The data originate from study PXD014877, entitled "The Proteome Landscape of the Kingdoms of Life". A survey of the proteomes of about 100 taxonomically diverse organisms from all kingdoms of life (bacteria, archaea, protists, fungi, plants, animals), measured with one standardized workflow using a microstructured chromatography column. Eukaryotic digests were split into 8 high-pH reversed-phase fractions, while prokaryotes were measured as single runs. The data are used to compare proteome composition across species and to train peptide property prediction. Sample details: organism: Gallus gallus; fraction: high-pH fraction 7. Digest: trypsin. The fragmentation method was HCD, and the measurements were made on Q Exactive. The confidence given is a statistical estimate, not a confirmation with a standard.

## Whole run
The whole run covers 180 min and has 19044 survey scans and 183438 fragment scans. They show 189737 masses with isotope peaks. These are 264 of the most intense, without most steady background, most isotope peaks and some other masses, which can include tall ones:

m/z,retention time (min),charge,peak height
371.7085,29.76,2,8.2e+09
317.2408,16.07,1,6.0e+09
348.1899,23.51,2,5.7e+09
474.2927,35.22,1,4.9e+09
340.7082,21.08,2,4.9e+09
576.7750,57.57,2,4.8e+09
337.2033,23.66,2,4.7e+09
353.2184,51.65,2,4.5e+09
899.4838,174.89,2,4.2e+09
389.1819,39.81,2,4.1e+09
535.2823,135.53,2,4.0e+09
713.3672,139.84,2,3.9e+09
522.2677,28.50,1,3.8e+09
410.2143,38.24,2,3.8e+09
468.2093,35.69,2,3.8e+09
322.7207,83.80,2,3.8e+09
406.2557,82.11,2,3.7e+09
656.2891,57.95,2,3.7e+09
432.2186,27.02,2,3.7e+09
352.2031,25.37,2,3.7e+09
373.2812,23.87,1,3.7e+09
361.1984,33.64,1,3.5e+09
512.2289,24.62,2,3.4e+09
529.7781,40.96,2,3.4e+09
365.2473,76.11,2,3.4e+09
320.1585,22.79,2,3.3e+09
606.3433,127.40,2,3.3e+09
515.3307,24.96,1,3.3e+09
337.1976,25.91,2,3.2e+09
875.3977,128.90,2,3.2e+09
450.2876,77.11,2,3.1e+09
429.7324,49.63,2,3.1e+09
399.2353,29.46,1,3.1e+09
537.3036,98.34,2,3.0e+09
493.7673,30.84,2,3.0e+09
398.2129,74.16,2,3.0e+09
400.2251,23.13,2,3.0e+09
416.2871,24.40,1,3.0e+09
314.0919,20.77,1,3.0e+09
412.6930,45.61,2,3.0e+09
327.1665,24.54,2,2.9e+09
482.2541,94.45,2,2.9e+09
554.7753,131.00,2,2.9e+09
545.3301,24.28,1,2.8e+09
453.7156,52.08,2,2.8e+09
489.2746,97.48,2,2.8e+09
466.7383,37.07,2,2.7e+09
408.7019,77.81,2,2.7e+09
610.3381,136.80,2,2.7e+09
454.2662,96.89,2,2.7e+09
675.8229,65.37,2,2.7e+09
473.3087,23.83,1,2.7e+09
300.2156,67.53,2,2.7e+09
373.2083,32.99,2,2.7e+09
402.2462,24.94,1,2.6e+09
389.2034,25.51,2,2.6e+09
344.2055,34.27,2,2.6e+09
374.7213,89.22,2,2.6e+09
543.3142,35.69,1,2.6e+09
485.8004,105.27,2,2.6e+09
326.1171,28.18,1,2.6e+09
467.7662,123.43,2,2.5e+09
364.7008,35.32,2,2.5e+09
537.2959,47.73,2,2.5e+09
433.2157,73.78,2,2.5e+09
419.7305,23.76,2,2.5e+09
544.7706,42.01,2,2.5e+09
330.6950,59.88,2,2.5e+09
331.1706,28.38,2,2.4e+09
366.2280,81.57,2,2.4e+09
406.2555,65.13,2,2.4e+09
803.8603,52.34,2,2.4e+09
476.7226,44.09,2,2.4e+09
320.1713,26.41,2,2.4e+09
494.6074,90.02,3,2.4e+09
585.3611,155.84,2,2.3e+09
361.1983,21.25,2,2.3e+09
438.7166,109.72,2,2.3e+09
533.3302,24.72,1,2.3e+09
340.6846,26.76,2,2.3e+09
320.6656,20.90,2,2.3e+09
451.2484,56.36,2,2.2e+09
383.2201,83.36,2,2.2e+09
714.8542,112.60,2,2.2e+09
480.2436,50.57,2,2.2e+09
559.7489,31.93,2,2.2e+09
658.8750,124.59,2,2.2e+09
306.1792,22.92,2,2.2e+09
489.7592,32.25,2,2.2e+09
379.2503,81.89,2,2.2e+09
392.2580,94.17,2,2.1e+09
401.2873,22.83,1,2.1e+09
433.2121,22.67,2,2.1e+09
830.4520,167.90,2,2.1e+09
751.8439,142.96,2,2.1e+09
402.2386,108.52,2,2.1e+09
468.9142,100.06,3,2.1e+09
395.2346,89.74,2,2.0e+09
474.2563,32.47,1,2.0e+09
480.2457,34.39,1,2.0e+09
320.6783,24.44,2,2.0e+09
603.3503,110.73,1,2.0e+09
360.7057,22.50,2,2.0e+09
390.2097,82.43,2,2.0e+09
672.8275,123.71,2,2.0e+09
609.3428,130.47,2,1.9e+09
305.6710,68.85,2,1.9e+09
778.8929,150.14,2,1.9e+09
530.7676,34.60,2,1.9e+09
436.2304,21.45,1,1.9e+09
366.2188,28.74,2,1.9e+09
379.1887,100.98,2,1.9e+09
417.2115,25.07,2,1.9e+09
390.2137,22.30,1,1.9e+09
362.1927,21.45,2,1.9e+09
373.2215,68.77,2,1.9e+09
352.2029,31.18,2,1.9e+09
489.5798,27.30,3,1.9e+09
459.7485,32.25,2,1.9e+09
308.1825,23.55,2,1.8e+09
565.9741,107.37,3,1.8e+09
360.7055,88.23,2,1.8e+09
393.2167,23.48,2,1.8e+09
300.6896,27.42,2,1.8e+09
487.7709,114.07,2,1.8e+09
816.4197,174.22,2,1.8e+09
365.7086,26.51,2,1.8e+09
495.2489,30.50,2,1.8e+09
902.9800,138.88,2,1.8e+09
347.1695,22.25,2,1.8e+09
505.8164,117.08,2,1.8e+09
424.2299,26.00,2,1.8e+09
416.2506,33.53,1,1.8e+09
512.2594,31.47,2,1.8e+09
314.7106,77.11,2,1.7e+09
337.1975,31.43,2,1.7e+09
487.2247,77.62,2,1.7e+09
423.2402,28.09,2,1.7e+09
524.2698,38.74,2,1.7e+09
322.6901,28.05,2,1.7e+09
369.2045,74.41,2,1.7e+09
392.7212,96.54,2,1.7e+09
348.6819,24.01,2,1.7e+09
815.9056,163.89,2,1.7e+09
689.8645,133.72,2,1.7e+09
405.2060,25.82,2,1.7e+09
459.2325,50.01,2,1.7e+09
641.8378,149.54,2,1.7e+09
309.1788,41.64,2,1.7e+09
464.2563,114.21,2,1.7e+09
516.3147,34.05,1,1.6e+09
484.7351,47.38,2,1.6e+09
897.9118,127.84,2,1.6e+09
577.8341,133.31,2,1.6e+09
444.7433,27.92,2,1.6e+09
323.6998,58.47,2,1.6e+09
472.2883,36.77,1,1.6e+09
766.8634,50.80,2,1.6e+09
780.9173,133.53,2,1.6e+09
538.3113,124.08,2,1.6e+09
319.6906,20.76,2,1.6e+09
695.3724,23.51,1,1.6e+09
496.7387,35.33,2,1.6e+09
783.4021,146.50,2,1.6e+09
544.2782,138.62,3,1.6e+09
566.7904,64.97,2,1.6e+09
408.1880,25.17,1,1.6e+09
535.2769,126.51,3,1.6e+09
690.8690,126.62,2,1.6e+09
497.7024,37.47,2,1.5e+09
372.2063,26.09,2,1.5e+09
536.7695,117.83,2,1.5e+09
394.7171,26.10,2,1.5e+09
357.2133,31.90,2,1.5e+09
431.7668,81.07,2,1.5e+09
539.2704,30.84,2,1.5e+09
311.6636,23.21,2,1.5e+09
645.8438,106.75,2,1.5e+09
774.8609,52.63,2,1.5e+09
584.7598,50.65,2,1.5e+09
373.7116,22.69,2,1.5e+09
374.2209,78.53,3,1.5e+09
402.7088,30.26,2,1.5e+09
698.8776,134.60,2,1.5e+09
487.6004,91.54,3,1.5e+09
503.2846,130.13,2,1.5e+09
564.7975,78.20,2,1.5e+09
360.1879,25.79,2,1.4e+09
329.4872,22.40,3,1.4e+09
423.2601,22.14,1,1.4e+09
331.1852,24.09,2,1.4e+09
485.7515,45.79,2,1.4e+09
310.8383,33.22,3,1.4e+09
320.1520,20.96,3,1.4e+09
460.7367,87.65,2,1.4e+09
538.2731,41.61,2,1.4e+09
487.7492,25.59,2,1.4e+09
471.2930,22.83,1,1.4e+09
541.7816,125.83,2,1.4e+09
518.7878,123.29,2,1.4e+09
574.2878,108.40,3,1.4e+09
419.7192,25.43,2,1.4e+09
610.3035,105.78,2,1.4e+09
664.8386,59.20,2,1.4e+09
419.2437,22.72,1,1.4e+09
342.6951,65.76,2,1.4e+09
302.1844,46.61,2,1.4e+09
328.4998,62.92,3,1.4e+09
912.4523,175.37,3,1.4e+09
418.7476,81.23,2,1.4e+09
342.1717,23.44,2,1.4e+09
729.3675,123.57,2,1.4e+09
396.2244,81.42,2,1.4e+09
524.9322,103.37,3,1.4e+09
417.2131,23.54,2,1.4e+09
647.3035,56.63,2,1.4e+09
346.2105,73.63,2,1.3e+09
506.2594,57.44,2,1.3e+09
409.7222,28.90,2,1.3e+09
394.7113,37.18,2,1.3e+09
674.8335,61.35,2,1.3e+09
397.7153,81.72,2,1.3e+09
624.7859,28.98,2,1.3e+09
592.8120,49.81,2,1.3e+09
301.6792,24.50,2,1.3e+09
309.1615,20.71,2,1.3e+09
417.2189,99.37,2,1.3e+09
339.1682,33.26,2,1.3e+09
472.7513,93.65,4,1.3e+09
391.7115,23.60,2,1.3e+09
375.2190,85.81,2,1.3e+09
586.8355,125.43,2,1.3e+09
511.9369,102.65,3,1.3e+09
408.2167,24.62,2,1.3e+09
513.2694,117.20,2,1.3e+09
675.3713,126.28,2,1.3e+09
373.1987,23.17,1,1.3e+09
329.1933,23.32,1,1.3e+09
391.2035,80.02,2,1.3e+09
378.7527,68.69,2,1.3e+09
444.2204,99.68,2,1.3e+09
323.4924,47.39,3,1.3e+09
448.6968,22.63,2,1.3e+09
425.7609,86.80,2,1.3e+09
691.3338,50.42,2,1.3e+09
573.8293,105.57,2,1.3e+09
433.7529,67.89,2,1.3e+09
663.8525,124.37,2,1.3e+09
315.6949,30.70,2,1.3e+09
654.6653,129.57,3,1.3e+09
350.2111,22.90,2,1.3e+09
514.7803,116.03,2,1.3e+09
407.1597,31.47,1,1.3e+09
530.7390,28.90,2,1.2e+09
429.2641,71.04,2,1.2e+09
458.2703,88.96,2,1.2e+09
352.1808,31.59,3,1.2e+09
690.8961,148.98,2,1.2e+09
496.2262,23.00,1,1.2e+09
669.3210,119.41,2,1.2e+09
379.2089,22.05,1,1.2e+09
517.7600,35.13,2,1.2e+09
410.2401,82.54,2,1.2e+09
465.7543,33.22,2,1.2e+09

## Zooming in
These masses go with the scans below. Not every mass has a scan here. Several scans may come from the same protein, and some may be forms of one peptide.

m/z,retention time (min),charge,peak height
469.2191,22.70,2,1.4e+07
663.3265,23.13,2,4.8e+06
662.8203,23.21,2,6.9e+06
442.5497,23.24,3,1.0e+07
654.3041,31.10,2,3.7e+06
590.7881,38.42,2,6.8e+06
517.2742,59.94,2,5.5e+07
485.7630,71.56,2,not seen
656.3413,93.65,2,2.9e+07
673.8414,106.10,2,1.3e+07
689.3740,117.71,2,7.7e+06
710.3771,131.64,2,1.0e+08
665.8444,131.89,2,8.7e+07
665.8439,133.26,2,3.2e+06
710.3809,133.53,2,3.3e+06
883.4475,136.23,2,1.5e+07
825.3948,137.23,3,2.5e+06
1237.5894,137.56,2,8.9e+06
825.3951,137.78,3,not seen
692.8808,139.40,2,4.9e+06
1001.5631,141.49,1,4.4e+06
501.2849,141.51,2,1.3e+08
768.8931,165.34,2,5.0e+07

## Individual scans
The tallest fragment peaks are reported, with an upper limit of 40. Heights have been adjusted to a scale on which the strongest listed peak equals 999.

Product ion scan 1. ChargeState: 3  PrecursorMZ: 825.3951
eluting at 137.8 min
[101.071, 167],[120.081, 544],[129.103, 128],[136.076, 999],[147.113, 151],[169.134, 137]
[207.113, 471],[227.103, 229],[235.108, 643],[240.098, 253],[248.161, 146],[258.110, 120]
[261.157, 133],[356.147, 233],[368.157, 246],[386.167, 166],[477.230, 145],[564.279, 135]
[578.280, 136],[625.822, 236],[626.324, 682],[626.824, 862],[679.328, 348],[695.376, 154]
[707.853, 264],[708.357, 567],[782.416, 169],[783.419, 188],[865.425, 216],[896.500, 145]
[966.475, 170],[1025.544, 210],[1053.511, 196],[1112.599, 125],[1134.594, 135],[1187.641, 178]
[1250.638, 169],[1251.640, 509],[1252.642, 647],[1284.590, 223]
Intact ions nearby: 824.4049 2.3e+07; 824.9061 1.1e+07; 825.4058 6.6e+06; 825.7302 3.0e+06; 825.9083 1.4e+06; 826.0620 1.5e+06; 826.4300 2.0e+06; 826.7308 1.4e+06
Peak annotations:
- immonium Q, 101.071
- immonium F, 120.081
- y1-H2O, 129.103
- y1, 147.113
- b2-H2O, 240.098
- b2, 258.110
- y2, 261.157
- b3-H2O, 368.157
- b3, 386.167
- y4, 477.230
- b5-H2O, 564.279
- y5, 578.280
- y6, 679.328
- b6, 695.376
- y8, 865.425
- y9, 966.475
- y10, 1053.511
- y13, 1284.590
Proposed peptide: EQQPVLGGFSFGSSSTSVTTSENK
Conf.: 99%
From: Nuclear pore complex protein Nup153 (NUP153, A0A8V0YGY2)

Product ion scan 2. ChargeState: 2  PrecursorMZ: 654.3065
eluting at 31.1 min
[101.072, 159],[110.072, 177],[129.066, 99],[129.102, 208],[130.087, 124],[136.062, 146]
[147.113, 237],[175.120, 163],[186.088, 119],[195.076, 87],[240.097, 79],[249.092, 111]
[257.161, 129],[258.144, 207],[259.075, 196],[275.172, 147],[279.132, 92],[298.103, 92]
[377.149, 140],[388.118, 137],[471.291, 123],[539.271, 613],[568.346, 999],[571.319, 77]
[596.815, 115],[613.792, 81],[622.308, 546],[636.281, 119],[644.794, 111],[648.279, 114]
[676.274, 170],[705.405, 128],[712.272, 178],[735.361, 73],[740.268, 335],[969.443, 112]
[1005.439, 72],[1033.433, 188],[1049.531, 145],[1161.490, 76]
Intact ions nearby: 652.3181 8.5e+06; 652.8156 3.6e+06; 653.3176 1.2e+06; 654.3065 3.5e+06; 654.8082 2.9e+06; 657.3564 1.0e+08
Peak annotations:
- immonium Q, 101.072
- immonium H, 110.072
- y1-H2O, 129.102
- y1-NH3, 130.087
- y1, 147.113
- b2-CH4SO, 195.076
- y2-H2O, 257.161
- y2-NH3, 258.144
- b2, 259.075
- y2, 275.172
- b3, 388.118
- y4, 471.291
- y5, 568.346
- parent-CH4SO 2+, 622.308
- b6-CH4SO, 676.274
- y6, 705.405
- a6, 712.272
- b6, 740.268
- b9-CH4SO, 969.443
- b9, 1033.433
- y9, 1049.531
- b10, 1161.490
Proposed peptide: [Gln->pyro-Glu]-QM[Oxidation]ESQHPPVQK
Conf.: 99%
From: Nuclear pore complex protein Nup153 (NUP153, A0A8V0YGY2)

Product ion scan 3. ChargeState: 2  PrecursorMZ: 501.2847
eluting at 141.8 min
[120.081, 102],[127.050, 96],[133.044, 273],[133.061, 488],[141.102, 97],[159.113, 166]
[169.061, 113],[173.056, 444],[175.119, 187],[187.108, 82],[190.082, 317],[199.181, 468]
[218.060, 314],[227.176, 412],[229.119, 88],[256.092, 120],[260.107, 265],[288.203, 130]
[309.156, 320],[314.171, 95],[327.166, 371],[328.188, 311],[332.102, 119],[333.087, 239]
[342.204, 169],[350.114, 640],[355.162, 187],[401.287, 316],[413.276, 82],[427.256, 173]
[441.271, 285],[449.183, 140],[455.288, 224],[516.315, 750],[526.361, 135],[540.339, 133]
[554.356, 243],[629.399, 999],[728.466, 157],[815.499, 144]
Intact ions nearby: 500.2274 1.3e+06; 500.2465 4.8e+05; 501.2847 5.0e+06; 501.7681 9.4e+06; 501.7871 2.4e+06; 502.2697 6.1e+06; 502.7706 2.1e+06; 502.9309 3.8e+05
Peak annotations:
- b2-H2O, 169.061
- y1, 175.119
- b3-H2O, 256.092
- y2, 288.203
- int(VLD), 328.188
- int(LDI), 342.204
- b4-H2O, 355.162
- y3, 401.287
- int(VLDI), 441.271
- int(LDIL), 455.288
- y4, 516.315
- y5, 629.399
- y6, 728.466
- y7, 815.499
Proposed peptide: EGSVLDILR
Conf.: 99%
From: Nuclear pore complex protein Nup153 (NUP153, A0A8V0YGY2)

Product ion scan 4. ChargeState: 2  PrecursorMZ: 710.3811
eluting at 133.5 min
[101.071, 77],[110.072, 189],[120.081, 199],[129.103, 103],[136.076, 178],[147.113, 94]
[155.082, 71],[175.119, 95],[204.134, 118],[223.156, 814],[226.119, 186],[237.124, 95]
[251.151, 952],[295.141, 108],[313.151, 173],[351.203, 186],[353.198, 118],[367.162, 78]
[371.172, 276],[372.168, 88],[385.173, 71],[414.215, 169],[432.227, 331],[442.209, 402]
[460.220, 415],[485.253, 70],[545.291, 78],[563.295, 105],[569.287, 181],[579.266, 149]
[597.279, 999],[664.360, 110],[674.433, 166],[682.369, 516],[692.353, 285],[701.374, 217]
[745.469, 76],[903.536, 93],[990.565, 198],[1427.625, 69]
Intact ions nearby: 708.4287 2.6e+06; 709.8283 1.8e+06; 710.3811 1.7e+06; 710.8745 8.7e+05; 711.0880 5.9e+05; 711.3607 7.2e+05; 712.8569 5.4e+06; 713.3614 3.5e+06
Peak annotations:
- a1, 101.071
- immonium F, 120.081
- y1-H2O, 129.103
- y1, 147.113
- y2, 204.134
- y3, 351.203
- y6, 674.433
- parent-H2O 2+, 701.374
- y7, 745.469
- y9, 903.536
- y10, 990.565
Proposed peptide: QDSVSSAAPLLFGK
Conf.: 99%
From: Nuclear pore complex protein Nup153 (NUP153, A0A8V0YGY2)

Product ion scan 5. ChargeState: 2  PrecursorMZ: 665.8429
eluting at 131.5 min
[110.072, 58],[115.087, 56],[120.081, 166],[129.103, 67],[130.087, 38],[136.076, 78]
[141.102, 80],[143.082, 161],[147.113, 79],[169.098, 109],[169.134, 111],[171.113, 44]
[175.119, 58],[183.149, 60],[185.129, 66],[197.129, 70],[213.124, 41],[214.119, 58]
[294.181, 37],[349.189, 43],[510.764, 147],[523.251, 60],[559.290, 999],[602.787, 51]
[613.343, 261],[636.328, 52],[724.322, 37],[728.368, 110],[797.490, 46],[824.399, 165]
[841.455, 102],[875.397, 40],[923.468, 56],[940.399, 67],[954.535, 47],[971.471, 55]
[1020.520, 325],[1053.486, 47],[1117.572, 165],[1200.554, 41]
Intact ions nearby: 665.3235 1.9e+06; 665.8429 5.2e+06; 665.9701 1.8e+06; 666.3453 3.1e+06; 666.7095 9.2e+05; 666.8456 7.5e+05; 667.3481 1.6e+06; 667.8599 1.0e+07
Peak annotations:
- a2, 115.087
- immonium F, 120.081
- y1-H2O, 129.103
- y1-NH3, 130.087
- int(AP-CO), 141.102
- b2, 143.082
- y1, 147.113
- int(AP), 169.098
- int(PV-CO), 169.134
- int(LG), 171.113
- int(PV), 197.129
- b3, 214.119
- int(PPV), 294.181
- y10 2+, 510.764
- y5, 523.251
- y11 2+, 559.290
- y8, 824.399
- y9, 923.468
- y10, 1020.520
- y11, 1117.572
Proposed peptide: AAAPPVGMLGFGDK
Conf.: 99%
From: Nuclear pore complex protein Nup153 (NUP153, A0A8V0YGY2)

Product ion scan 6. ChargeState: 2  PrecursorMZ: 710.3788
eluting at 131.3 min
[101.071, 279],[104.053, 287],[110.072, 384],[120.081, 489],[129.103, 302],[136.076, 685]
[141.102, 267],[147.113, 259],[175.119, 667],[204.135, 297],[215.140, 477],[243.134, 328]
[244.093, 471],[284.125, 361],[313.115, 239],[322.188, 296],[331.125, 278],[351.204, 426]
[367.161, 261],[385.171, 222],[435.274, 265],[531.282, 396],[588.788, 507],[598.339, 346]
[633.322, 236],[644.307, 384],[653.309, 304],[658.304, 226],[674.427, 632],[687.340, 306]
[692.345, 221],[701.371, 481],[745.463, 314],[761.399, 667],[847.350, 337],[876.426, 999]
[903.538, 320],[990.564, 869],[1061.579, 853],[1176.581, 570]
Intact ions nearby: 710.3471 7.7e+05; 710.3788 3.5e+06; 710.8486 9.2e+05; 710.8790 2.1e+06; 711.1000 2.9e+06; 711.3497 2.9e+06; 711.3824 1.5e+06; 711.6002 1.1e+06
The same precursor as scan 4, but 2 min earlier. Shared peaks include that scan's y1, y2, y3, y6, y7, y9 and y10.
Peak annotations:
- a1, 101.071
- immonium F, 120.081
- y1-H2O, 129.103
- y1, 147.113
- y2, 204.135
- b2, 244.093
- b3-H2O, 313.115
- b3, 331.125
- y3, 351.204
- y6, 674.427
- parent-H2O 2+, 701.371
- y7, 745.463
- y9, 903.538
- y10, 990.564
Proposed peptide: QDSVSSAAPLLFGK
Conf.: 99%
From: Nuclear pore complex protein Nup153 (NUP153, A0A8V0YGY2)

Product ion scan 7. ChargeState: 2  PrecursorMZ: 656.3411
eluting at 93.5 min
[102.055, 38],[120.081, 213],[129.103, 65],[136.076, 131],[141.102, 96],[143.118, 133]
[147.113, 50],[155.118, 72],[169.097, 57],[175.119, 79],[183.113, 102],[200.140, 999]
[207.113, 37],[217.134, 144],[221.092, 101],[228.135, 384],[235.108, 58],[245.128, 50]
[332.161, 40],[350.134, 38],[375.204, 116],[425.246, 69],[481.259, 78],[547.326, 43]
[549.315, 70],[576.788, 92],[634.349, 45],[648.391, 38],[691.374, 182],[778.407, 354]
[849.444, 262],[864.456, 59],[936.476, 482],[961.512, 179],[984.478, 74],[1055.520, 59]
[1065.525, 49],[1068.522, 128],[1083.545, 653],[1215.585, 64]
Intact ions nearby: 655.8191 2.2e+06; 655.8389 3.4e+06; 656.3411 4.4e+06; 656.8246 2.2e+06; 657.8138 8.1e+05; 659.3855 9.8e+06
Peak annotations:
- immonium F, 120.081
- y1, 175.119
- a2, 200.140
- int(FS-CO), 207.113
- b2, 228.135
- int(FS), 235.108
- b3, 375.204
- y5, 547.326
- y6, 634.349
- y7, 691.374
- y8, 778.407
- y9, 849.444
- y10, 936.476
- y11-H2O, 1065.525
- y11, 1083.545
Proposed peptide: NIFSASGSSVSVR as its M+1 isotope
Conf.: 99%
From: Nuclear pore complex protein Nup153 (NUP153, A0A8V0YGY2)

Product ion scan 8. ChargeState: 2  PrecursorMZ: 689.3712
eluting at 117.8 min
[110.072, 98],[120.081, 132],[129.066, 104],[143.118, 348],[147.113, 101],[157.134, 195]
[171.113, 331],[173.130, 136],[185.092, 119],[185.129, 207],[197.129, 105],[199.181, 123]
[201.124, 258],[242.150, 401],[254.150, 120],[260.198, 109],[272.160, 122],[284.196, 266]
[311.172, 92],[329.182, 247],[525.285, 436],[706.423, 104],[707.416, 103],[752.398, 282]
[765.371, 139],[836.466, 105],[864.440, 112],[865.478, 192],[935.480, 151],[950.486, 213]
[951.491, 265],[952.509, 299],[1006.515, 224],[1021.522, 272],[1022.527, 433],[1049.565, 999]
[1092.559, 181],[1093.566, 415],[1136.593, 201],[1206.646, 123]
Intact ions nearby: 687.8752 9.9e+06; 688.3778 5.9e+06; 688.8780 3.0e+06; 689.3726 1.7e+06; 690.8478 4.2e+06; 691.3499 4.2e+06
Peak annotations:
- immonium F, 120.081
- b2, 129.066
- int(LG-CO), 143.118
- y1, 147.113
- int(AL-CO), 157.134
- int(LG), 171.113
- int(LS-CO), 173.130
- int(SP), 185.092
- int(AL), 185.129
- int(LS), 201.124
- b3, 242.150
- int(ALS-H2O), 254.150
- int(ALS), 272.160
- b4-H2O, 311.172
- b4, 329.182
- y10 2+, 525.285
- y7, 752.398
- y8, 865.478
- y9-NH3, 935.480
- y9, 952.509
- y10, 1049.565
- y11, 1136.593
Proposed peptide: GALSPSLGNTSVFK
Conf.: 99%
From: Nuclear pore complex protein Nup153 (NUP153, A0A8V0YGY2)

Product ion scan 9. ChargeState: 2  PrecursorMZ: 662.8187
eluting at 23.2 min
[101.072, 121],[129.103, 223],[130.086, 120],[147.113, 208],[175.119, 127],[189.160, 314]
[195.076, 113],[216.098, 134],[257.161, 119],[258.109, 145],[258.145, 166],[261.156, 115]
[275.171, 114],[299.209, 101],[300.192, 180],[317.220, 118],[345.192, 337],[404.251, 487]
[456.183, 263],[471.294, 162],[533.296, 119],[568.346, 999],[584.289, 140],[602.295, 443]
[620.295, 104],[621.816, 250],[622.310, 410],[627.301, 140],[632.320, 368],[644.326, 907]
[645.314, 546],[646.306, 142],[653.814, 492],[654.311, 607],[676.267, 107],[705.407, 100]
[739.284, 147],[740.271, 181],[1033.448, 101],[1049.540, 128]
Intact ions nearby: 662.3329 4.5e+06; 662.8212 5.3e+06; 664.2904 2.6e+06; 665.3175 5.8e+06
Relative to scan 2, the neutral mass is about 17.02 Da heavier. The peaks in common include that scan's y1, y2, y4, y5, y6 and y9.
Peak annotations:
- a1, 101.072
- y1-H2O, 129.103
- y1-NH3, 130.086
- y1, 147.113
- y2-H2O, 257.161
- y2-NH3, 258.145
- y2, 275.171
- y4, 471.294
- y5, 568.346
- parent-H2O 2+, 653.814
- parent-NH3 2+, 654.311
- y6, 705.407
- b6-H2O, 739.284
- b6-NH3, 740.271
- b9-NH3, 1033.448
- y9, 1049.540
Proposed peptide: QM[Oxidation]ESQHPPVQK
Conf.: 99%
From: Nuclear pore complex protein Nup153 (NUP153, A0A8V0YGY2)

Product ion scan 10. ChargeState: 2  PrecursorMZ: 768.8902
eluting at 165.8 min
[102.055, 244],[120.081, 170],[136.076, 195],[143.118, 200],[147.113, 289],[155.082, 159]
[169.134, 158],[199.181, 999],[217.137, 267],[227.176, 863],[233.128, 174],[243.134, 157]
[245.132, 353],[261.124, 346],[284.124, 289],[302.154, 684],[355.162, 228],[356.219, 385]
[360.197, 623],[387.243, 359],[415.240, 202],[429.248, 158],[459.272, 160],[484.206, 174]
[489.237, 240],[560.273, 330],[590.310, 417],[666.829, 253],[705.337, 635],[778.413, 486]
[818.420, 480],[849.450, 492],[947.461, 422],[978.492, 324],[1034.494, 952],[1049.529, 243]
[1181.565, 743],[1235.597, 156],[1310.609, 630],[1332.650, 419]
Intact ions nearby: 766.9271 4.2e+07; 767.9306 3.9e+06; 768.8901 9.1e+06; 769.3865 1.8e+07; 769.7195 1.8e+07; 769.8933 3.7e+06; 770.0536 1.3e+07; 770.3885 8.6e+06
Peak annotations:
- immonium E, 102.055
- immonium F, 120.081
- a2, 199.181
- b2, 227.176
- int(LE), 243.134
- b3, 356.219
- y4, 360.197
- y5, 459.272
- y7, 705.337
- y8, 818.420
- y10, 1034.494
- y11, 1181.565
- y12, 1310.609
Proposed peptide: LLEFSELDMVGAGR
Conf.: 99%
From: Negative elongation factor complex member A (NELFA, A0A8V0Z4C5)

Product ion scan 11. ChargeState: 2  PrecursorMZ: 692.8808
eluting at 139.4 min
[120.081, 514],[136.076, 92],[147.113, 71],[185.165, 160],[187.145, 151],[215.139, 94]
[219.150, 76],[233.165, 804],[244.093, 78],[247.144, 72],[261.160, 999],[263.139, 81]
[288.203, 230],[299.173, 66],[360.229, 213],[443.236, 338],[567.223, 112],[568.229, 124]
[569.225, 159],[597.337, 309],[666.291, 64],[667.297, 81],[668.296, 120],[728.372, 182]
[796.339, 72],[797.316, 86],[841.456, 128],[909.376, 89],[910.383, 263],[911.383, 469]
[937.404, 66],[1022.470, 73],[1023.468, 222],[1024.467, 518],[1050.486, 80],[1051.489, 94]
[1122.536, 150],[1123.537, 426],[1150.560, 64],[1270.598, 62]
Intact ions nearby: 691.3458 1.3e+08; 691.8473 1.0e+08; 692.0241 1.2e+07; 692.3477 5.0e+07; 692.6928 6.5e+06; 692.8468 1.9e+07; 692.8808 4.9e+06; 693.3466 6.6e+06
Peak annotations:
- a2, 187.145
- b2, 215.139
- y4, 443.236
- y7, 728.372
- y8, 841.456
Proposed peptide: TLESLIGIDPGNR
Conf.: 90%
From: D-glutamate cyclase, mitochondrial (C14orf159, A0A8V0ZA89)

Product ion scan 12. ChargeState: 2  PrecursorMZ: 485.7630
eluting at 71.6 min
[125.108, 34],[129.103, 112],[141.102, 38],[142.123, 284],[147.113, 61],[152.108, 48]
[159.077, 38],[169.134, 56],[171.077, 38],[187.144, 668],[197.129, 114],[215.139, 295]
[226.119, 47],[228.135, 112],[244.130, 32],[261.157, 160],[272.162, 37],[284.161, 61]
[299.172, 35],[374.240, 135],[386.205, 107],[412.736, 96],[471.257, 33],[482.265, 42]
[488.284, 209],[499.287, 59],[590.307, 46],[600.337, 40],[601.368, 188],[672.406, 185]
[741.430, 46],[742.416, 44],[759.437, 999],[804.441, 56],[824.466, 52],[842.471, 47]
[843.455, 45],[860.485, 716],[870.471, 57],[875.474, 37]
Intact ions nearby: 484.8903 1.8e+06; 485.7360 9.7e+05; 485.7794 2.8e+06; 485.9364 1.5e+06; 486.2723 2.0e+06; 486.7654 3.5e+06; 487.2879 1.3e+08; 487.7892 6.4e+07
Peak annotations: none
Proposed peptide: unassigned

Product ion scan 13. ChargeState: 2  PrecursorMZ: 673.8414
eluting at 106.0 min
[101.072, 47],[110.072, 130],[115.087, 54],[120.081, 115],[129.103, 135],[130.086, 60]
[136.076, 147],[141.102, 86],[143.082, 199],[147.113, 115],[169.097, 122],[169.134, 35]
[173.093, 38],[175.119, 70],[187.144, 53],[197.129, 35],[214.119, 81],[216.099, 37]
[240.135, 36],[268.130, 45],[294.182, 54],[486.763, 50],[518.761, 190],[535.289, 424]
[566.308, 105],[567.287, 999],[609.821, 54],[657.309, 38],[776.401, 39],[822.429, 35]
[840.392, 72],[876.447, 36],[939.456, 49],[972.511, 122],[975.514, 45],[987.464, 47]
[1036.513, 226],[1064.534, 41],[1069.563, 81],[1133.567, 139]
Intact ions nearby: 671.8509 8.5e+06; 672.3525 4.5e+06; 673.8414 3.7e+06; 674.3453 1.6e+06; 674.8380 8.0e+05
Compared with scan 5, the neutral mass is about 16.00 Da heavier. The peaks in common include scan 5's b2, b3 and y1. Shifted by that mass, divided by the ion's charge: that scan's y8 to 840.392, y9 to 939.456, y10 to 1036.513, y10 2+ to 518.761, y11 to 1133.567.
Peak annotations:
- a2, 115.087
- immonium F, 120.081
- y1-H2O, 129.103
- y1-NH3, 130.086
- int(AP-CO), 141.102
- b2, 143.082
- y1, 147.113
- int(AP), 169.097
- int(PV-CO), 169.134
- int(PV), 197.129
- b3, 214.119
- int(AAP), 240.135
- int(PPV), 294.182
- y10-CH4SO 2+, 486.763
- y10 2+, 518.761
- y11-CH4SO 2+, 535.289
- y11 2+, 567.287
- y8, 840.392
- y9, 939.456
- y10-CH4SO, 972.511
- y10, 1036.513
- y11-CH4SO, 1069.563
- y11, 1133.567
Proposed peptide: AAAPPVGM[Oxidation]LGFGDK
Conf.: 90%
From: Nuclear pore complex protein Nup153 (NUP153, A0A8V0YGY2)

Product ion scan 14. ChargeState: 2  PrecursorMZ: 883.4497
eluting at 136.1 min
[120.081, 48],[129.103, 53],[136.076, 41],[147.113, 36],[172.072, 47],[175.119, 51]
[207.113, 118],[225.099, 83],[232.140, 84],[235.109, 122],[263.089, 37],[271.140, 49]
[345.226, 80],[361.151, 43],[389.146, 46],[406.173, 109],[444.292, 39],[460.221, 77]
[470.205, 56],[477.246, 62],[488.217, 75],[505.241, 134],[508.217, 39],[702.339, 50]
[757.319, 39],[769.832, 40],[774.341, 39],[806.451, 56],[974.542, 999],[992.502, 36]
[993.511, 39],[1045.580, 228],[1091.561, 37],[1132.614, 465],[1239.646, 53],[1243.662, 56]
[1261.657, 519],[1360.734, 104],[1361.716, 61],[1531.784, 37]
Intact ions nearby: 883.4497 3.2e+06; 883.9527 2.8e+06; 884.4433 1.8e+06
Peak annotations:
- immonium F, 120.081
- int(GN), 172.072
- y1, 175.119
- a2, 207.113
- y2, 232.140
- b2, 235.109
- int(GNV), 271.140
- y3, 345.226
- b4-NH3, 389.146
- b4, 406.173
- y4, 444.292
- a5, 477.246
- b5-NH3, 488.217
- b5, 505.241
- b8-H2O, 774.341
- y7, 806.451
- y9, 974.542
- y10, 1045.580
- y11, 1132.614
- y12, 1261.657
- y13, 1360.734
- y15, 1531.784
Proposed peptide: SFGNVESAPASQFVLGR
Conf.: 99%
From: Nuclear pore complex protein Nup153 (NUP153, A0A8V0YGY2)

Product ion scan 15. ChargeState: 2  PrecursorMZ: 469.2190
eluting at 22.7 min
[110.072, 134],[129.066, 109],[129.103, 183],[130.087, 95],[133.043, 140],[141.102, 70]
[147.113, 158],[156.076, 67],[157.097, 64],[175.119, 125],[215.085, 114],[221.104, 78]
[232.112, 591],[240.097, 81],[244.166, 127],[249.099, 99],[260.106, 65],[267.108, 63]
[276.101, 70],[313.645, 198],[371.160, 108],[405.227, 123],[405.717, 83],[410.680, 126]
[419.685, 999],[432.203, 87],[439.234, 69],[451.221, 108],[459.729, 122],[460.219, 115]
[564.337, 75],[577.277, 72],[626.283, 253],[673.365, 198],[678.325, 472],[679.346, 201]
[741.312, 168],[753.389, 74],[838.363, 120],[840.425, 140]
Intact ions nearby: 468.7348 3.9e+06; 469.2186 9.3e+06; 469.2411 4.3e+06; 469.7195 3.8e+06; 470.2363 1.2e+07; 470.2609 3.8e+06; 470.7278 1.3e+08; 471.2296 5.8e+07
Peak annotations:
- y1-H2O, 129.103
- y1-NH3, 130.087
- a1, 133.043
- y1, 147.113
- a2, 232.112
- b2, 260.106
- parent-H2O 2+, 460.219
- y5, 577.277
- y6, 678.325
Proposed peptide: C[Carbamidomethyl]VTC[Carbamidomethyl]QAAK
Conf.: 50%
Could also be: other 50%
From: Nuclear pore complex protein Nup153 (NUP153, A0A8V0YGY2), if the peptide is right

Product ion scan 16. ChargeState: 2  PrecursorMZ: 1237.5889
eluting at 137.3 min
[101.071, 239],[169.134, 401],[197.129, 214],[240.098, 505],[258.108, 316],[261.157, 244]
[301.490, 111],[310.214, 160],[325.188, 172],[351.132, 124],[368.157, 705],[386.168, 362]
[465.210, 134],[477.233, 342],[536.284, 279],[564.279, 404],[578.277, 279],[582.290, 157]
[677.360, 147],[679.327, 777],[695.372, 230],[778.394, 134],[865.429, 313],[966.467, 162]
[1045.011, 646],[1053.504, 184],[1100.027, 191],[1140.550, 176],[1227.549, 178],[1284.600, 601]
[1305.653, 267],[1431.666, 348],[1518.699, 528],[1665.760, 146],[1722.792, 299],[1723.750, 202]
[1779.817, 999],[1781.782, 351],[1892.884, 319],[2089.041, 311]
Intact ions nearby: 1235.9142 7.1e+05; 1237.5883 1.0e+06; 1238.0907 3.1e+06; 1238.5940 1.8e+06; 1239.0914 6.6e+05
Same neutral mass as scan 1, at another charge and at about the same time. Recurring here: scan 1's y2, y4, y5, y6, y8, y9, y10 and y13.
Peak annotations:
- immonium Q, 101.071
- int(PV-CO), 169.134
- int(PV), 197.129
- b2-H2O, 240.098
- b2, 258.108
- y2, 261.157
- int(PVL), 310.214
- int(QPV), 325.188
- b3-H2O, 368.157
- b3, 386.168
- b4-H2O, 465.210
- y4, 477.233
- b5-H2O, 564.279
- y5, 578.277
- b5, 582.290
- b6-H2O, 677.360
- y6, 679.327
- b6, 695.372
- y7, 778.394
- y8, 865.429
- y9, 966.467
- y21 2+, 1045.011
- y10, 1053.504
- y22-H2O 2+, 1100.027
- y11, 1140.550
- y13, 1284.600
- y14, 1431.666
- y15, 1518.699
- y16, 1665.760
- y17, 1722.792
- y18, 1779.817
- y19, 1892.884
- y21, 2089.041
Proposed peptide: EQQPVLGGFSFGSSSTSVTTSENK
Conf.: 99%
From: Nuclear pore complex protein Nup153 (NUP153, A0A8V0YGY2)

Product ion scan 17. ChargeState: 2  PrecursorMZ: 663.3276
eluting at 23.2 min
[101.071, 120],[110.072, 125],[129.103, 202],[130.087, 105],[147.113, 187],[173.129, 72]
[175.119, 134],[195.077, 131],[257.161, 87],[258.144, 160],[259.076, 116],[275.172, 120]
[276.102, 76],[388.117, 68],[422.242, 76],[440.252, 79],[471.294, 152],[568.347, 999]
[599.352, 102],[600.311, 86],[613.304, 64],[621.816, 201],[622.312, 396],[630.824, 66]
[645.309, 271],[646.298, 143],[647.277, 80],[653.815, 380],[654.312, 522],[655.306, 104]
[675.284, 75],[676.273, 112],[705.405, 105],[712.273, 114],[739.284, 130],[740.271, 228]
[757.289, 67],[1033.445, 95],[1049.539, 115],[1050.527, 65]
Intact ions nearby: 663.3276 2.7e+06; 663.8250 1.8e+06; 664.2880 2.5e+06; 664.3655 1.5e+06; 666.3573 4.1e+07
Peak annotations:
- a1, 101.071
- immonium H, 110.072
- y1-H2O, 129.103
- y1-NH3, 130.087
- y1, 147.113
- y2-H2O, 257.161
- y2-NH3, 258.144
- b2-NH3, 259.076
- y2, 275.172
- b2, 276.102
- b3-NH3, 388.117
- int(PPVQ), 422.242
- y4, 471.294
- y5, 568.347
- parent-CH4SO 2+, 630.824
- parent-H2O 2+, 653.815
- parent-NH3 2+, 654.312
- y6, 705.405
- b6-H2O, 739.284
- b6-NH3, 740.271
- b6, 757.289
- b9-NH3, 1033.445
- y9, 1049.539
Proposed peptide: QM[Oxidation]ESQHPPVQK as its M+1 isotope
Conf.: 90%
From: Nuclear pore complex protein Nup153 (NUP153, A0A8V0YGY2)

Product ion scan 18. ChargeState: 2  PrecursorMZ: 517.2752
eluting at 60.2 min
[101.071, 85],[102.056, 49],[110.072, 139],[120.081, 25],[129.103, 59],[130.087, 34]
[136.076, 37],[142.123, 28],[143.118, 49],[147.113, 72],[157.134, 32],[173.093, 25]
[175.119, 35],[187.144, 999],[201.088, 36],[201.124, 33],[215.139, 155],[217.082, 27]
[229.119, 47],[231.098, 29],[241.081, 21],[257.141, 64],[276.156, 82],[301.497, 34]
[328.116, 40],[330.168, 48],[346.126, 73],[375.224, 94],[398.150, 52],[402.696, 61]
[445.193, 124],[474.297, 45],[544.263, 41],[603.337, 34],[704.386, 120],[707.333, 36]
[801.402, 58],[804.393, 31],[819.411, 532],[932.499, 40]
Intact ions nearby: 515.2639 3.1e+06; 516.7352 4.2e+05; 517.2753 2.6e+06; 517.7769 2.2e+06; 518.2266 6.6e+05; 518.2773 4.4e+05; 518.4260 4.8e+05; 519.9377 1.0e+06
Peak annotations:
- immonium E, 102.056
- y1-H2O, 129.103
- y1-NH3, 130.087
- y1, 147.113
- a2, 187.144
- int(LD-CO), 201.124
- b2, 215.139
- int(DT), 217.082
- int(LD), 229.119
- int(TE), 231.098
- y2, 276.156
- int(DTE-H2O), 328.116
- b3, 330.168
- int(DTE), 346.126
- y3, 375.224
- int(DTEV), 445.193
- y4, 474.297
- y5, 603.337
- y6, 704.386
- y7-H2O, 801.402
- y7, 819.411
- y8, 932.499
Proposed peptide: TLDTEVVEK
Conf.: 99%
From: Negative elongation factor complex member A (NELFA, A0A8V0Z4C5)

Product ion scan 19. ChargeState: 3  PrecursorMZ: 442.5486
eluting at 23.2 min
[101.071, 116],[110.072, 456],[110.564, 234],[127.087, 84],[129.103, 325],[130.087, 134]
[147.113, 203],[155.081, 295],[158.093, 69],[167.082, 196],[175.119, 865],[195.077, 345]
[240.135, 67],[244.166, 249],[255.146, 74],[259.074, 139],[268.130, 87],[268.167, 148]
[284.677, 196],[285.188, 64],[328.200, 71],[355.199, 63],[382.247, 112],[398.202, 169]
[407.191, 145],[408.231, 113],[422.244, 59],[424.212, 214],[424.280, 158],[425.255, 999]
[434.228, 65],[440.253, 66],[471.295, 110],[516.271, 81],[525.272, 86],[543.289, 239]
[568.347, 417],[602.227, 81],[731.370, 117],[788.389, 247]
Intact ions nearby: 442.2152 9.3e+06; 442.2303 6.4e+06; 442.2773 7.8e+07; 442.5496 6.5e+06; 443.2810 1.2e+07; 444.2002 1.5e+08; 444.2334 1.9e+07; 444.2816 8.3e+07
Peak annotations:
- a1, 101.071
- immonium H, 110.072
- y1-H2O, 129.103
- y1-NH3, 130.087
- y1, 147.113
- b2-NH3, 259.074
- y5 2+, 284.677
- int(PPVQ), 422.244
- y4, 471.295
- y9-H2O 2+, 516.271
- y9 2+, 525.272
- y5, 568.347
- b5-H2O, 602.227
Proposed peptide: QM[Oxidation]ESQHPPVQK as its M+1 isotope
Conf.: 80%
Could also be: other 20%
From: Nuclear pore complex protein Nup153 (NUP153, A0A8V0YGY2), if the peptide is right

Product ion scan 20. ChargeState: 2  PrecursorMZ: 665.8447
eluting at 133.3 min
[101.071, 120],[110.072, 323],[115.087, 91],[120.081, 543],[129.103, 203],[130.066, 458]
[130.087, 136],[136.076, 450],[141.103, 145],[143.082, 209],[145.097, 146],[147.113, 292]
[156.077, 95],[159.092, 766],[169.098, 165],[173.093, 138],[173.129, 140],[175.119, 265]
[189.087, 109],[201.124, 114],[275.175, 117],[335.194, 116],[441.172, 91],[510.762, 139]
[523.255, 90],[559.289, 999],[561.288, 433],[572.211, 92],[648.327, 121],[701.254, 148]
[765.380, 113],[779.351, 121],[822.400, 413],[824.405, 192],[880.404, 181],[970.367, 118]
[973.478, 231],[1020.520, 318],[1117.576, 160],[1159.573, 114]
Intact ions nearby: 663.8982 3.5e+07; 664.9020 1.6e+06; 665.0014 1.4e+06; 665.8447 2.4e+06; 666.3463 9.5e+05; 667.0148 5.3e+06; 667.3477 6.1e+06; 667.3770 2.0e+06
The same precursor as scan 5, but 2 min later. The peaks in common include scan 5's b2, y1, y5, y8, y10, y10 2+, y11 and y11 2+.
Peak annotations:
- a2, 115.087
- immonium F, 120.081
- y1-H2O, 129.103
- y1-NH3, 130.087
- b2, 143.082
- y1, 147.113
- y10 2+, 510.762
- y5, 523.255
- y11 2+, 559.289
- y8, 824.405
- y10, 1020.520
- y11, 1117.576
Proposed peptide: AAAPPVGMLGFGDK
Conf.: 90%
From: Nuclear pore complex protein Nup153 (NUP153, A0A8V0YGY2)
Probable second peptide in the scan: SESHMEWTWGGFPESTK/3 at m/z 665.96, with y3 335.194, b4 441.172, y5 561.288, b5 572.211, b6 701.254, y7 765.380, y8 822.400

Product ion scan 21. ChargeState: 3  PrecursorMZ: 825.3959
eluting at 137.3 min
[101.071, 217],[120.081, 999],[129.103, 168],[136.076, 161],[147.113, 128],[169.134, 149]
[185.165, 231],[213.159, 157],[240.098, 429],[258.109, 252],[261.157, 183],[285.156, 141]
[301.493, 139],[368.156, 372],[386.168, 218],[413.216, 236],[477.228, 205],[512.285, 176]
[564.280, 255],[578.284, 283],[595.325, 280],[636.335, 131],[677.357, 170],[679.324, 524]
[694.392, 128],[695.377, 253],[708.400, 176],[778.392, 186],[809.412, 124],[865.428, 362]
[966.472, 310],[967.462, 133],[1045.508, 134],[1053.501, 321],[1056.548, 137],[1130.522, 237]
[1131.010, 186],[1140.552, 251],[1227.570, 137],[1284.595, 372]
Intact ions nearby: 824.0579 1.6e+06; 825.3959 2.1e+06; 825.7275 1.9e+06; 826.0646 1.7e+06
Same precursor as scan 1. Recurring here: that scan's y2, y4, y5, y6, y8, y9, y10 and y13.
Peak annotations:
- immonium Q, 101.071
- immonium F, 120.081
- y1-H2O, 129.103
- y1, 147.113
- int(VL-CO), 185.165
- int(VL), 213.159
- b2-H2O, 240.098
- b2, 258.109
- y2, 261.157
- b3-H2O, 368.156
- b3, 386.168
- y4, 477.228
- b5-H2O, 564.280
- y5, 578.284
- b6-H2O, 677.357
- y6, 679.324
- b6, 695.377
- y7, 778.392
- b8, 809.412
- y8, 865.428
- y9, 966.472
- y10, 1053.501
- y11, 1140.552
- y12, 1227.570
- y13, 1284.595
Proposed peptide: EQQPVLGGFSFGSSSTSVTTSENK
Conf.: 99%
From: Nuclear pore complex protein Nup153 (NUP153, A0A8V0YGY2)

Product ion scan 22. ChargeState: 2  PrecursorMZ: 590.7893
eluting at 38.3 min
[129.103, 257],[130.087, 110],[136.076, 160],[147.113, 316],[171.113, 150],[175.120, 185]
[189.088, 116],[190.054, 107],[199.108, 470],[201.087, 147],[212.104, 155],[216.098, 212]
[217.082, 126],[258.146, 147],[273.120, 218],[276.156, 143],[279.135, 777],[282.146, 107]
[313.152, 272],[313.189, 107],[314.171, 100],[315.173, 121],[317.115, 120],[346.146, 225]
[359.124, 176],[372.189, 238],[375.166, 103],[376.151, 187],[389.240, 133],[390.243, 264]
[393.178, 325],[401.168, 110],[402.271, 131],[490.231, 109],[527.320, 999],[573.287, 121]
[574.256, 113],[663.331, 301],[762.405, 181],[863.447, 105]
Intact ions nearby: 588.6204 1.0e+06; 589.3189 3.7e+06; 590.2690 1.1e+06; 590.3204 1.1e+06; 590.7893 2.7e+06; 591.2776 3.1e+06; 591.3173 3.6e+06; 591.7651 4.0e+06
Peak annotations:
- y1-H2O, 129.103
- y1-NH3, 130.087
- y1, 147.113
- a2, 189.088
- b2, 217.082
- b4-H2O, 401.168
- y6, 663.331
- y7, 762.405
- y8, 863.447
Proposed peptide: DTTTVNSISN[Deamidated]K
Conf.: 60%
Could also be: DTTTVN[Deamidated]SISNK 35%
Positional isomers that this scan does not fully resolve.
From: Nuclear pore complex protein Nup153 (NUP153, A0A8V0YGY2)

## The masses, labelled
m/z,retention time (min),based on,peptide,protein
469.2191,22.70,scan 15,C[Carbamidomethyl]VTC[Carbamidomethyl]QAAK (uncertain),"NUP153, if the peptide is right"
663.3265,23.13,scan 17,QM[Oxidation]ESQHPPVQK as its M+1 isotope,NUP153
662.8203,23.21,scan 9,QM[Oxidation]ESQHPPVQK,NUP153
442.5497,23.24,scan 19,QM[Oxidation]ESQHPPVQK as its M+1 isotope (uncertain),"NUP153, if the peptide is right"
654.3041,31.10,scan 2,[Gln->pyro-Glu]-QM[Oxidation]ESQHPPVQK,NUP153
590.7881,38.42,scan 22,DTTTVNSISN[Deamidated]K (site uncertain),NUP153
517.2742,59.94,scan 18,TLDTEVVEK,NELFA
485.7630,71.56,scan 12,not assigned,-
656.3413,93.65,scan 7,NIFSASGSSVSVR as its M+1 isotope,NUP153
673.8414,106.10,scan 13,AAAPPVGM[Oxidation]LGFGDK,NUP153
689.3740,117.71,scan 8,GALSPSLGNTSVFK,NUP153
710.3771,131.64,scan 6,QDSVSSAAPLLFGK,NUP153
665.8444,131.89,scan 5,AAAPPVGMLGFGDK,NUP153
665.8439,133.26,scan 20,AAAPPVGMLGFGDK,NUP153
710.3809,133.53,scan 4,QDSVSSAAPLLFGK,NUP153
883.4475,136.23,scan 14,SFGNVESAPASQFVLGR,NUP153
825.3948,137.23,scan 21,EQQPVLGGFSFGSSSTSVTTSENK,NUP153
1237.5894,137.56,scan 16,EQQPVLGGFSFGSSSTSVTTSENK,NUP153
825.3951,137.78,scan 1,EQQPVLGGFSFGSSSTSVTTSENK,NUP153
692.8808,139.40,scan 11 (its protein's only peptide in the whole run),TLESLIGIDPGNR,C14orf159 (rests on one peptide)
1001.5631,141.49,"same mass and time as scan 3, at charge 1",EGSVLDILR,NUP153
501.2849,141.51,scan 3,EGSVLDILR,NUP153
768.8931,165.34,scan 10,LLEFSELDMVGAGR,NELFA

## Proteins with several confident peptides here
- Scans 1, 2, 3, 4, 5, 6, 7, 8, 9, 13, 14, 16, 17, 20, 21 and 22: 9 peptides of Nuclear pore complex protein Nup153 (NUP153, A0A8V0YGY2). These scans cover residues 236-249, 355-365, 571-581, 600-608, 700-713, 1003-1026, 1067-1083, 1088-1101 and 1433-1445 of its 1455 residues. Scans 15 and 19 may belong here too.
- Scans 10 and 18: 2 peptides of Negative elongation factor complex member A (NELFA, A0A8V0Z4C5). These scans cover residues 300-313 and 321-329 of its 569 residues.